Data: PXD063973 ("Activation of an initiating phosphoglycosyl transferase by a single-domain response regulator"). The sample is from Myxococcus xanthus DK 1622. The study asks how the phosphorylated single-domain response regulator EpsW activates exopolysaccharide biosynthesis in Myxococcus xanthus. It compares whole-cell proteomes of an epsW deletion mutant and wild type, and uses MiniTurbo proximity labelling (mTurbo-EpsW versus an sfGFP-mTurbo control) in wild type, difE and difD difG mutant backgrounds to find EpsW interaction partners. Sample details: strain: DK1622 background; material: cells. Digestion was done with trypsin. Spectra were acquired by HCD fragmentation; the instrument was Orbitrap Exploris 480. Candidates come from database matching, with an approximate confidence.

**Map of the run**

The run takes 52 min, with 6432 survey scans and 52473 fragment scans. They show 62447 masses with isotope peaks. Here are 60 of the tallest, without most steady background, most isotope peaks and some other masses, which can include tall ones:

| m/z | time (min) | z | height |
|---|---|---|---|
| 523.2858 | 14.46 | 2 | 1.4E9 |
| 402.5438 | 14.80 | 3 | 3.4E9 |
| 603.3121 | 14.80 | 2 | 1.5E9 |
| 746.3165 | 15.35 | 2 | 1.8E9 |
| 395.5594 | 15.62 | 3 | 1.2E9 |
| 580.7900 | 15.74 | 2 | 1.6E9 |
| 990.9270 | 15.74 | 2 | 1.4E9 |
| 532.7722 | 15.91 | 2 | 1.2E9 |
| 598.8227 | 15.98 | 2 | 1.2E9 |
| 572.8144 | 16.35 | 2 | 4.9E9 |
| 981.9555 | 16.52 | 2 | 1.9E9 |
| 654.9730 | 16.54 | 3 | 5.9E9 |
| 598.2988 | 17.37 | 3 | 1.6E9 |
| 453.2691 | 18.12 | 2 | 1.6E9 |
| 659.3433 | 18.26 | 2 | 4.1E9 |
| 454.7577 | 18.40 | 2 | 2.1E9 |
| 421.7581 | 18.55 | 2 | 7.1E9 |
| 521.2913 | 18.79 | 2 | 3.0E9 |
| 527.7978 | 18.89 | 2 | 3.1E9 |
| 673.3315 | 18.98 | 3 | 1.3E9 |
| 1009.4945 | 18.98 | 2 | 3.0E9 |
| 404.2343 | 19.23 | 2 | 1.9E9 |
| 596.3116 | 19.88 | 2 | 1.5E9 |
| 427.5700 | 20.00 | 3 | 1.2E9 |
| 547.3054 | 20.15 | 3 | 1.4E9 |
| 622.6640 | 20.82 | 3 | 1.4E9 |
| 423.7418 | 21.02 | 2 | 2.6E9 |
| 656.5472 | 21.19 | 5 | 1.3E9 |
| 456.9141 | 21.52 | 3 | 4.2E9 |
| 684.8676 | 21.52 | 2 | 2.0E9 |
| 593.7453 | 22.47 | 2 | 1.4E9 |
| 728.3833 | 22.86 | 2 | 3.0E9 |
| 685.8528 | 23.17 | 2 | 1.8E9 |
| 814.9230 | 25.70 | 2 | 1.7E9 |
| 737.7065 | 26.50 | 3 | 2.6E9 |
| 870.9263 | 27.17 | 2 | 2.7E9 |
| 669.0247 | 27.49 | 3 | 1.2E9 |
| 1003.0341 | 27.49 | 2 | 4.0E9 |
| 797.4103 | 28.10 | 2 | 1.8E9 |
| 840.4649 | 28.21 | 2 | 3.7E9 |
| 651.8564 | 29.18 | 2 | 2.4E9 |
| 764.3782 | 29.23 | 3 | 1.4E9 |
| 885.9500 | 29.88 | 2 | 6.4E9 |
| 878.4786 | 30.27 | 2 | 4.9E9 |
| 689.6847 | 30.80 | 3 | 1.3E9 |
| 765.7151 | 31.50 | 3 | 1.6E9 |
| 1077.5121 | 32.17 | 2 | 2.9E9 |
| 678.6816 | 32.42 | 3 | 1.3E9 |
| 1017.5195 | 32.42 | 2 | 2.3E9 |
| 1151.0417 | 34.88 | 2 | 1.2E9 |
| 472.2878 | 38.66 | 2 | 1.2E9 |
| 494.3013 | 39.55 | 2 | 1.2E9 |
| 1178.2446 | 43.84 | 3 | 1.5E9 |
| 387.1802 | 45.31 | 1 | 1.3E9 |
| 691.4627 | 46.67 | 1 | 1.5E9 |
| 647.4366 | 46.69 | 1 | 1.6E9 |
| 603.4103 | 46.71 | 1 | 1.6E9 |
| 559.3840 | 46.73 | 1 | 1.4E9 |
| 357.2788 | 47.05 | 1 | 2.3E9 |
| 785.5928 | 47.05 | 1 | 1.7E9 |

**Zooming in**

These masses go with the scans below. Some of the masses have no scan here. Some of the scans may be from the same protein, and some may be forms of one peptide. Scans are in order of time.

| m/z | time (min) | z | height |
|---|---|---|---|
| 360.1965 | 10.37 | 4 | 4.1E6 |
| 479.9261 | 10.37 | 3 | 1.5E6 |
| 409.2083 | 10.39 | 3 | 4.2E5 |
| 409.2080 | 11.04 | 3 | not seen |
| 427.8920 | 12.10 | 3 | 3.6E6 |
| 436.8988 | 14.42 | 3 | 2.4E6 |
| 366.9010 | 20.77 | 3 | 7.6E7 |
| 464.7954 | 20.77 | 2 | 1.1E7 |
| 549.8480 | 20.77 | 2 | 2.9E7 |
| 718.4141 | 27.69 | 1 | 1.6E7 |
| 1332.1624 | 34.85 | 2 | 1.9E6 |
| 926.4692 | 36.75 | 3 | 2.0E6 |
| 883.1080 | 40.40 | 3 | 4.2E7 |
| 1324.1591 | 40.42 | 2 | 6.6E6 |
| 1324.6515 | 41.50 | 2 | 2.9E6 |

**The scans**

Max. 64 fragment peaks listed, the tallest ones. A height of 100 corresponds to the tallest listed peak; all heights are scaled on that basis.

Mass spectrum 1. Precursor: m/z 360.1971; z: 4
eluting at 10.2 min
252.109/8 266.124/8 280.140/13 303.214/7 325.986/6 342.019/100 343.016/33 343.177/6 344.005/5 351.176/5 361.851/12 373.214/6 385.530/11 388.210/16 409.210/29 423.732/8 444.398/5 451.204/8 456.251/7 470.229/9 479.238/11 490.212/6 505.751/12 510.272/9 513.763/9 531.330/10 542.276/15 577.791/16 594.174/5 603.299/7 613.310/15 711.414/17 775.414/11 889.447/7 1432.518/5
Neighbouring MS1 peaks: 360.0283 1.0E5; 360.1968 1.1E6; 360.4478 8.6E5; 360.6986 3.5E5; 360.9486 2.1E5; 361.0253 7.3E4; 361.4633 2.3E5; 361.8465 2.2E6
First choice: LVAAGHNPM[Oxidation]DIKR (confidence 0.99)
Source protein: Chaperonin GroEL 2 (groEL2, Q1D2S1)
Interpreted peaks:
266.124,internal-AGH
303.214,y2
361.851,y9(3+)
385.530,y10(3+)
388.210,y6(2+)
409.210,y11(3+)
510.272,y9-CH4SO(2+)
513.763,y8(2+)
531.330,y4
542.276,y9(2+)
577.791,y10(2+)
613.310,y11(2+)
711.414,y6-CH4SO
775.414,y6

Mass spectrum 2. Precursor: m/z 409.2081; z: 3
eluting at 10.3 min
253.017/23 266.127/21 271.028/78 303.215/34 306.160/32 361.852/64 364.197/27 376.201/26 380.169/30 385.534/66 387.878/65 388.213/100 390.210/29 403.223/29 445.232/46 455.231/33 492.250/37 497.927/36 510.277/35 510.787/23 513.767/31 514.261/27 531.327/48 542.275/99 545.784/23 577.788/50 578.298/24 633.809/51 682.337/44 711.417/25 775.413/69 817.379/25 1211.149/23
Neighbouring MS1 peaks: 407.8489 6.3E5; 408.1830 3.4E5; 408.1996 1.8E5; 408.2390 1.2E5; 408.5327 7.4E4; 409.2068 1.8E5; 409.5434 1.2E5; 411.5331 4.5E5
Against scan 1, this peptide measures about 212.16 Da lighter. The two peak together, so the shorter may have broken off the longer in the ion source. The peaks in common include scan 1's y4, y6, y6(2+), y8(2+), y9(2+), y9(3+), y10(2+) and y10(3+).
First choice: AAGHNPM[Oxidation]DIKR (confidence 0.98)
Source protein: Chaperonin GroEL 2 (groEL2, Q1D2S1)
Interpreted peaks:
266.127,internal-AGH
303.215,y2
361.852,y9(3+)
380.169,internal-AGHN
385.534,y10(3+)
387.878,precursor-CH4SO(3+)
388.213,y6(2+)
445.232,y7(2+)
510.277,y9-CH4SO(2+)
513.767,y8(2+)
531.327,y4
542.275,y9(2+)
577.788,y10(2+)
711.417,y6-CH4SO
775.413,y6

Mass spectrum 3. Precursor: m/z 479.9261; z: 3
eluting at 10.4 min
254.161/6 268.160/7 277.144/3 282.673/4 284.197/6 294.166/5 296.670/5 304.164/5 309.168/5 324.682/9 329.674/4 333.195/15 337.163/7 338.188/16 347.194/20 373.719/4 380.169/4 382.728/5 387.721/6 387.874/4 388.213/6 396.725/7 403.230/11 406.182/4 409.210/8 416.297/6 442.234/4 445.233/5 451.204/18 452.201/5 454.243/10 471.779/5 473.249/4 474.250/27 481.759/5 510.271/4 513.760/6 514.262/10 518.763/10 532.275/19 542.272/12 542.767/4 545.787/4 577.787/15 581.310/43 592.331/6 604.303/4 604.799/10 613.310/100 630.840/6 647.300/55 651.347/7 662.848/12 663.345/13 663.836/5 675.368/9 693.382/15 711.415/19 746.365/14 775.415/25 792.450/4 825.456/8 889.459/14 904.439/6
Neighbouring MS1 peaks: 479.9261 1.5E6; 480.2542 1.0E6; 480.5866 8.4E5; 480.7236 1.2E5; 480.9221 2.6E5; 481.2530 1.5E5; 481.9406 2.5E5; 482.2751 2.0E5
The same neutral mass as scan 1, in a different charge state and at about the same time. Shared peaks include that scan's y6, y6(2+), y8(2+), y9(2+), y10(2+), y11(2+) and y11(3+).
First choice: LVAAGHNPM[Oxidation]DIKR (confidence 0.99)
Source protein: Chaperonin GroEL 2 (groEL2, Q1D2S1)
Interpreted peaks:
284.197,b3
337.163,internal-AAGH
380.169,internal-AGHN
388.213,y6(2+)
406.182,internal-GHNP
409.210,y11(3+)
416.297,y3
442.234,y12(3+)
445.233,y7(2+)
474.250,precursor-NH3(3+)
481.759,y8-CH4SO(2+)
510.271,y9-CH4SO(2+)
513.760,y8(2+)
542.272,y9(2+)
577.787,y10(2+)
581.310,y11-CH4SO(2+)
604.303,y11-H2O(2+)
604.799,y11-NH3(2+)
613.310,y11(2+)
630.840,y12-CH4SO(2+)
662.848,y12(2+)
663.345,y12(2+) 13C
711.415,y6-CH4SO
775.415,y6
825.456,y7-CH4SO
889.459,y7
Likely interfering peptide: HRIQGTVDEVER, charge 3, m/z 480.25; its peaks: b2 294.166, y2 304.164, y3 403.230, y4 532.275, b5 592.331, y5 647.300, b6 693.382, y6 746.365, b7 792.450, y8 904.439

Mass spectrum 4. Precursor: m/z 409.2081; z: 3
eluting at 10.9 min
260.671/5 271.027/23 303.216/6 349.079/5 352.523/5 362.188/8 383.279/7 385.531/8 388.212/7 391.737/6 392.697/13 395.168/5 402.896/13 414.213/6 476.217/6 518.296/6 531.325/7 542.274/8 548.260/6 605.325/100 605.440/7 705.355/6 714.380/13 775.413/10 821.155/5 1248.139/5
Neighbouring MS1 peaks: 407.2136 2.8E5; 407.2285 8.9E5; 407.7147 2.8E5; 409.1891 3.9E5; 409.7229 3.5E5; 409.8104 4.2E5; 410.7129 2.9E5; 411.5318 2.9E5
Same precursor as scan 2. Recurring here: scan 2's y2, y4, y6, y6(2+), y9(2+) and y10(3+).
First choice: AAGHNPM[Oxidation]DIKR (confidence 0.85)
Source protein: Chaperonin GroEL 2 (groEL2, Q1D2S1)
Interpreted peaks:
303.216,y2
385.531,y10(3+)
388.212,y6(2+)
531.325,y4
542.274,y9(2+)
548.260,b6
775.413,y6

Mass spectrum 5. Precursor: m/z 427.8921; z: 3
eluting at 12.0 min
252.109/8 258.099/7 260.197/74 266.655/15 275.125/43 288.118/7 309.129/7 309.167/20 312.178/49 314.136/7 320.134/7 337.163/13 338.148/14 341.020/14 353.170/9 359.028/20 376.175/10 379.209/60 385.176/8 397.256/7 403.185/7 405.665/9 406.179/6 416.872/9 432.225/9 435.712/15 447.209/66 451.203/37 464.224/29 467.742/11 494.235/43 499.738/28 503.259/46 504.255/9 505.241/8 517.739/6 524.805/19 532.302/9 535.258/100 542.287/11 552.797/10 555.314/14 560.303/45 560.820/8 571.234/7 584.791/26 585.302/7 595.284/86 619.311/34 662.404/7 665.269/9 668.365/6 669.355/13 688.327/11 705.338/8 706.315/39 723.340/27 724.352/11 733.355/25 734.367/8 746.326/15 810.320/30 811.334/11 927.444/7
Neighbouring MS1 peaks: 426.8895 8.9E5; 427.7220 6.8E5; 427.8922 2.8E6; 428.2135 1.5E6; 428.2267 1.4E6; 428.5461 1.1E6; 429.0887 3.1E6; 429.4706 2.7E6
Relative to scan 3, the neutral mass is about 156.10 Da lighter. Shifted by that mass, divided by the ion's charge: that scan's y3 to 260.197 (y2 here), y6 to 619.311 (y5 here), y7 to 733.355 (y6 here), y8(2+) to 435.712 (y7(2+) here), y9(2+) to 464.224 (y8(2+) here).
First choice: LVAAGHNPM[Oxidation]DIK (confidence 0.99)
Source protein: Chaperonin GroEL 2 (groEL2, Q1D2S1)
Interpreted peaks:
260.197,y2
309.129,internal-GHN
337.163,internal-AAGH
432.225,y8-CH4SO(2+)
435.712,y7(2+)
464.224,y8(2+)
467.742,y9-CH4SO(2+)
499.738,y9(2+)
503.259,y10-CH4SO(2+)
504.255,y4-H2O
505.241,y4-NH3
535.258,y10(2+)
552.797,y11-CH4SO(2+)
555.314,y5-CH4SO
584.791,y11(2+)
619.311,y5
669.355,y6-CH4SO
733.355,y6
927.444,y8

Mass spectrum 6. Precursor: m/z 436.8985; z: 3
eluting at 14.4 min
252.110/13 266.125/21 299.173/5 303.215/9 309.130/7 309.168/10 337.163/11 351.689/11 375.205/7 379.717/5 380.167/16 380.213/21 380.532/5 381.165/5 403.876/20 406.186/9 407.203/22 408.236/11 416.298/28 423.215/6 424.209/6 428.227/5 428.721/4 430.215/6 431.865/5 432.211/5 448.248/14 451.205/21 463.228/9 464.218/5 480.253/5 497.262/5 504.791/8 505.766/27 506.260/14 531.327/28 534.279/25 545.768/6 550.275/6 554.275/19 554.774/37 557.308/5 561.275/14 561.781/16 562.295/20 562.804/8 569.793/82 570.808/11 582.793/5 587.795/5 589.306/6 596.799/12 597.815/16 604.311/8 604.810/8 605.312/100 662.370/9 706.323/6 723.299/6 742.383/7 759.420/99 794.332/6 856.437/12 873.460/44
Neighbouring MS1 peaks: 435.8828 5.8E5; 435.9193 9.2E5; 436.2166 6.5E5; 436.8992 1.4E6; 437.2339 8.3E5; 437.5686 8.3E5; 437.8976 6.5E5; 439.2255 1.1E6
First choice: VAAGHNPMDIKR (confidence 0.99)
Source protein: Chaperonin GroEL 2 (groEL2, Q1D2S1)
Interpreted peaks:
252.110,internal-HN
266.125,internal-AGH
299.173,b4
303.215,y2
309.130,internal-GHN
337.163,internal-AAGH
380.167,internal-AGHN
380.213,y6(2+)
403.876,y11(3+)
406.186,internal-GHNP
416.298,y3
428.227,y7-H2O(2+)
428.721,y7-NH3(2+)
505.766,y8(2+)
531.327,y4
534.279,y9(2+)
550.275,b6
561.275,y10-NH3(2+)
561.781,y10-NH3(2+) 13C
569.793,y10(2+)
596.799,y11-NH3(2+)
605.312,y11(2+)
662.370,y5
759.420,y6
856.437,y7-NH3
873.460,y7

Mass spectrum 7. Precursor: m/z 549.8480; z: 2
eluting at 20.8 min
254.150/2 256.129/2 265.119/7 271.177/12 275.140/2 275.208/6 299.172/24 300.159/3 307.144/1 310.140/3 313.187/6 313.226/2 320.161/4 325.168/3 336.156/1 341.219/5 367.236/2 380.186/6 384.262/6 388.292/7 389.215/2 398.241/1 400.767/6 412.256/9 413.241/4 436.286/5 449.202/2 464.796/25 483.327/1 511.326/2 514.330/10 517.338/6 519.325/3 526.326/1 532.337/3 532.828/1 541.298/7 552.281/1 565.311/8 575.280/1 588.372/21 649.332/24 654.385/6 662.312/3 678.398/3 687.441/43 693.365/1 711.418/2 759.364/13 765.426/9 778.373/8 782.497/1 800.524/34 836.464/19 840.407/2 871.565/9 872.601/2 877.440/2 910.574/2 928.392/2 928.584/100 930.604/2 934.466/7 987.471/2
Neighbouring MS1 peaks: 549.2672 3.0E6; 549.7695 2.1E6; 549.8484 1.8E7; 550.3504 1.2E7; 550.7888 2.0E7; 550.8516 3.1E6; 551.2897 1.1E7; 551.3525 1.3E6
First choice: AVGAIVAELKK (confidence 0.99)
Source protein: Chaperonin GroEL 2 (groEL2, Q1D2S1)
Interpreted peaks:
271.177,a4
275.208,y2
299.172,b4
341.219,internal-VGAI
384.262,a5
388.292,y3
400.767,y7(2+)
412.256,b5
413.241,internal-IVAE
436.286,y8(2+)
464.796,y9(2+)
483.327,a6
511.326,b6
514.330,y10(2+)
517.338,y4
588.372,y5
687.441,y6
800.524,y7
871.565,y8
910.574,y9-H2O
928.584,y9
Likely interfering peptide: TYASLGAVYR, charge 2, m/z 550.79; its peaks: b2 265.119, b3 336.156, y5 565.311, y6 678.398, y7 765.426, y8 836.464

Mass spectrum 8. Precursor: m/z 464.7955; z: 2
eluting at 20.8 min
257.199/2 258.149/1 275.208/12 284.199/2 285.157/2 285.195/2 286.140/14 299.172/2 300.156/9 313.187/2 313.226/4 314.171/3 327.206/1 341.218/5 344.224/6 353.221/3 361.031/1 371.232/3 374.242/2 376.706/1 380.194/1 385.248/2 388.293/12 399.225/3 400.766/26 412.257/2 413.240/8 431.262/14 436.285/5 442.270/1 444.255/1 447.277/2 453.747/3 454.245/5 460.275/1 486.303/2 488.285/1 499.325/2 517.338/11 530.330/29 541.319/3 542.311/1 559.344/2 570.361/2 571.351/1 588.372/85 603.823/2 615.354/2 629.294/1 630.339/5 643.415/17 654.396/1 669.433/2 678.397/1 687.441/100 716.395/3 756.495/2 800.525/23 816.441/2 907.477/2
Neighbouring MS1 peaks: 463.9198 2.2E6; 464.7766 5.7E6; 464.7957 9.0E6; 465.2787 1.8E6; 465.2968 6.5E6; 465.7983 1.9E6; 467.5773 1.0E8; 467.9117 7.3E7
Relative to scan 7, this peptide measures about 170.10 Da lighter. The two peak together, so the shorter may have broken off the longer in the ion source. Recurring here: scan 7's y2, y3, y4, y5, y6, y7, y7(2+) and y8(2+). Moved by the same mass: scan 7's b6 to 341.218 (b4 here).
First choice: GAIVAELKK (confidence 0.99)
Source protein: Chaperonin GroEL 2 (groEL2, Q1D2S1)
Interpreted peaks:
257.199,y2-H2O
275.208,y2
284.199,internal-AIV
300.156,internal-VAE
313.226,a4
314.171,internal-AEL
341.218,b4
344.224,y6(2+)
353.221,internal-ELK-H2O
371.232,internal-ELK
388.293,y3
400.766,y7(2+)
412.257,b5
413.240,internal-IVAE
436.285,y8(2+)
499.325,y4-H2O
517.338,y4
570.361,y5-H2O
571.351,y5-NH3
588.372,y5
669.433,y6-H2O
687.441,y6
800.525,y7

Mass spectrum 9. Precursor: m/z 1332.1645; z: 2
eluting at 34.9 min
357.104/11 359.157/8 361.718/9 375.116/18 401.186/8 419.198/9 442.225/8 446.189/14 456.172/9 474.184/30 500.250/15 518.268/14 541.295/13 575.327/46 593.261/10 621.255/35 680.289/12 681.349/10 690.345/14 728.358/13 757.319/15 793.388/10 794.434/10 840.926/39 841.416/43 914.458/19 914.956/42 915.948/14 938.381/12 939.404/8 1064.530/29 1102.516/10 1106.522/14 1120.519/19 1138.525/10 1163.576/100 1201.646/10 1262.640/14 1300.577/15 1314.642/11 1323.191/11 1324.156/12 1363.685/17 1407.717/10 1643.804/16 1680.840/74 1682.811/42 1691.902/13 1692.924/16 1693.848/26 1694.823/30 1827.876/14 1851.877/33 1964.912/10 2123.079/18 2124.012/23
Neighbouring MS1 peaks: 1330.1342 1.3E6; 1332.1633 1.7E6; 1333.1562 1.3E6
First choice: EIAQVGTISANGDETIGTIIADAM[Oxidation]EK (confidence 0.90)
Source protein: Chaperonin GroEL 2 (groEL2, Q1D2S1)
Interpreted peaks:
442.225,b4
541.295,b5
680.289,y6
681.349,b7-H2O
793.388,y7
794.434,b8-H2O
1064.530,y10
1407.717,y13
1851.877,y18
1964.912,y19

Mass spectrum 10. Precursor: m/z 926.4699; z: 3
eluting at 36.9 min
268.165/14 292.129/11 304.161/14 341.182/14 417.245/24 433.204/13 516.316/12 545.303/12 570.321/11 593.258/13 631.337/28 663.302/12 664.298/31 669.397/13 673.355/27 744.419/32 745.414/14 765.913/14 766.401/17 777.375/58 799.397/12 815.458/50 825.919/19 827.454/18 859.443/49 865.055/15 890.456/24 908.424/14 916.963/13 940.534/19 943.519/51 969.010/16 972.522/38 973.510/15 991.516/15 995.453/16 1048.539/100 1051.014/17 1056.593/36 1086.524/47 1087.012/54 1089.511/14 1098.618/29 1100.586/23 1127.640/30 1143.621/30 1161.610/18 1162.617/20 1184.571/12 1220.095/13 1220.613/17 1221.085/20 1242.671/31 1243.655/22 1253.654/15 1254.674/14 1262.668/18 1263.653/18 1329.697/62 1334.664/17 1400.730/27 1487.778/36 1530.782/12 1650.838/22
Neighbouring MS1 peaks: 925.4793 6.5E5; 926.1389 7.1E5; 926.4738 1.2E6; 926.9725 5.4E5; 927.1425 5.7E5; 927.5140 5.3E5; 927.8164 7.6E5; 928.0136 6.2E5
First choice: KEIAQVGTISAN[Deamidated]GDETIGTIIADAMEK picked at isotope +1 (confidence 0.90)
Source protein: Chaperonin GroEL 2 (groEL2, Q1D2S1)
Interpreted peaks:
570.321,b5
593.258,y5
664.298,y6
669.397,b6
777.375,y7
799.397,b16-H2O(2+)
827.454,b8
890.456,y8
940.534,b9
973.510,y9-H2O
991.516,y9
1048.539,y10
1098.618,b11
1143.621,y11-H2O
1161.610,y11
1162.617,y11 13C
1253.654,b13-NH3
1262.668,y12

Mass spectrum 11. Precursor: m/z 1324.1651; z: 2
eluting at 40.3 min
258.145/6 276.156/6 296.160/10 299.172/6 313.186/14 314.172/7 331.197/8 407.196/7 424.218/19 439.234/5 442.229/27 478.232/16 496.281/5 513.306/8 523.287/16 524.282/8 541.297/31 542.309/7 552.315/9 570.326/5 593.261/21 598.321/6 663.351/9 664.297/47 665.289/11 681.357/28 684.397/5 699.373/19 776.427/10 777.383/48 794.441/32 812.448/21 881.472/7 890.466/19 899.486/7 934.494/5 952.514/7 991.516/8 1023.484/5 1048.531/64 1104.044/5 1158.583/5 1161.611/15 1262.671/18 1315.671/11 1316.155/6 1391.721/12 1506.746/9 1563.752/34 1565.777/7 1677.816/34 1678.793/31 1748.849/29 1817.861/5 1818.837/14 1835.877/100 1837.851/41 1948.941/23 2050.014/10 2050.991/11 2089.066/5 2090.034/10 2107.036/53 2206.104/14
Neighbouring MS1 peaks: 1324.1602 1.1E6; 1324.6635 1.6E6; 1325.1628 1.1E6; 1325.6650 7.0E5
Compared with scan 9, this peptide measures about 16.00 Da lighter. The peaks in common include scan 9's b4 and b5. Moved by the same mass: scan 9's y6 to 664.297, y7 to 777.383, y10 to 1048.531, y13 to 1391.721, y18 to 1835.877.
First choice: EIAQVGTISANGDETIGTIIADAMEK (confidence 0.99)
Source protein: Chaperonin GroEL 2 (groEL2, Q1D2S1)
Interpreted peaks:
258.145,y2-H2O
276.156,y2
296.160,b3-H2O
299.172,internal-AQV
313.186,internal-IAQ
314.172,b3
407.196,y3
424.218,b4-H2O
442.229,b4
478.232,y4
513.306,a5
523.287,b5-H2O
524.282,b5-NH3
541.297,b5
570.326,a6
593.261,y5
598.321,b6
664.297,y6
681.357,b7-H2O
699.373,b7
777.383,y7
794.441,b8-H2O
812.448,b8
881.472,b9-H2O
890.466,y8
899.486,b9
952.514,b10-H2O
991.516,y9
1048.531,y10
1158.583,y23-H2O(2+)
1161.611,y11
1262.671,y12
1315.671,precursor-NH3(2+)
1391.721,y13
1506.746,y14
1563.752,y15
1677.816,y16
1748.849,y17
1817.861,y18-H2O
1818.837,y18-NH3
1835.877,y18
1948.941,y19
2050.014,y20
2090.034,y21-NH3
2107.036,y21
2206.104,y22

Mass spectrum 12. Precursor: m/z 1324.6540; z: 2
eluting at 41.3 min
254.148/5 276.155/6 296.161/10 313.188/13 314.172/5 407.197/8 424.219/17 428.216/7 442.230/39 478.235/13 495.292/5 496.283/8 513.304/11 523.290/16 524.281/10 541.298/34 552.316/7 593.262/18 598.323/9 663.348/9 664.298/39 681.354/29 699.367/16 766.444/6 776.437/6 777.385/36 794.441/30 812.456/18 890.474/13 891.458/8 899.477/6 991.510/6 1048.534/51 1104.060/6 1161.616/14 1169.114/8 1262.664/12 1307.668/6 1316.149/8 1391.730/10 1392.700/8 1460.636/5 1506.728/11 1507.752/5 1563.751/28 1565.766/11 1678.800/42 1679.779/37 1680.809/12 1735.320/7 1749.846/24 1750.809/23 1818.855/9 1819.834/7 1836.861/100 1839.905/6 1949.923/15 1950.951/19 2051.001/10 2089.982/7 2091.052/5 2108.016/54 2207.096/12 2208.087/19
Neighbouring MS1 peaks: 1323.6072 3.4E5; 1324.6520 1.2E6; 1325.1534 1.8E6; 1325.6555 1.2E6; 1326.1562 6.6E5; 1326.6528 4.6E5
Compared with scan 11, this peptide measures about 0.98 Da heavier. Shared peaks include that scan's y8, y9, y10, y11, y12, y13, y14 and y15. Moved by the same mass: that scan's y16 to 1678.800, y17 to 1749.846, y18 to 1836.861, y19 to 1949.923, y20 to 2051.001.
First choice: EIAQVGTISAN[Deamidated]GDETIGTIIADAMEK (confidence 0.99)
Source protein: Chaperonin GroEL 2 (groEL2, Q1D2S1)
Interpreted peaks:
276.155,y2
296.161,b3-H2O
313.188,internal-IAQ
314.172,b3
407.197,y3
424.219,b4-H2O
442.230,b4
478.235,y4
513.304,a5
523.290,b5-H2O
524.281,b5-NH3
541.298,b5
593.262,y5
598.323,b6
664.298,y6
681.354,b7-H2O
699.367,b7
777.385,y7
794.441,b8-H2O
812.456,b8
890.474,y8
899.477,b9
991.510,y9
1048.534,y10
1104.060,y22(2+)
1161.616,y11
1262.664,y12
1316.149,precursor-NH3(2+)
1391.730,y13
1506.728,y14
1563.751,y15
1678.800,y16
1749.846,y17
1818.855,y18-H2O
1819.834,y18-NH3
1836.861,y18
1949.923,y19
2051.001,y20
2089.982,y21-H2O
2108.016,y21
2207.096,y22
2208.087,y22 13C

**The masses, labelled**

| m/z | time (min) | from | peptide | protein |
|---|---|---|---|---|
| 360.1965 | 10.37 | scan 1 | LVAAGHNPM[Oxidation]DIKR | groEL2 |
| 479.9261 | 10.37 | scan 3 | LVAAGHNPM[Oxidation]DIKR | groEL2 |
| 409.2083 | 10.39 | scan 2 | AAGHNPM[Oxidation]DIKR | groEL2 |
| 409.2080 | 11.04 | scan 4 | AAGHNPM[Oxidation]DIKR | groEL2 |
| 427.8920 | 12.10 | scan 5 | LVAAGHNPM[Oxidation]DIK | groEL2 |
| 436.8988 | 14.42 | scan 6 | VAAGHNPMDIKR | groEL2 |
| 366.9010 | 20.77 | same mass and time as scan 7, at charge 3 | AVGAIVAELKK | groEL2 |
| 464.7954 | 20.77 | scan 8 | GAIVAELKK | groEL2 |
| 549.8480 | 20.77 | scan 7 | AVGAIVAELKK | groEL2 |
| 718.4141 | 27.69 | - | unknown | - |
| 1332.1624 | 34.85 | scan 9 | EIAQVGTISANGDETIGTIIADAM[Oxidation]EK | groEL2 |
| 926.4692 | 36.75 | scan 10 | KEIAQVGTISAN[Deamidated]GDETIGTIIADAMEK picked at isotope +1 | groEL2 |
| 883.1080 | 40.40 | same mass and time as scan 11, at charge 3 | EIAQVGTISANGDETIGTIIADAMEK | groEL2 |
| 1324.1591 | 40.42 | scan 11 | EIAQVGTISANGDETIGTIIADAMEK | groEL2 |
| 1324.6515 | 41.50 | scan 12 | EIAQVGTISAN[Deamidated]GDETIGTIIADAMEK | groEL2 |

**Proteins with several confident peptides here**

- Scans 1, 2, 3, 4, 5, 6, 7, 8, 9, 10, 11 and 12: 8 peptides of Chaperonin GroEL 2 (groEL2, Q1D2S1). These scans cover residues 105-117, 122-132 and 141-167 of its 549 residues.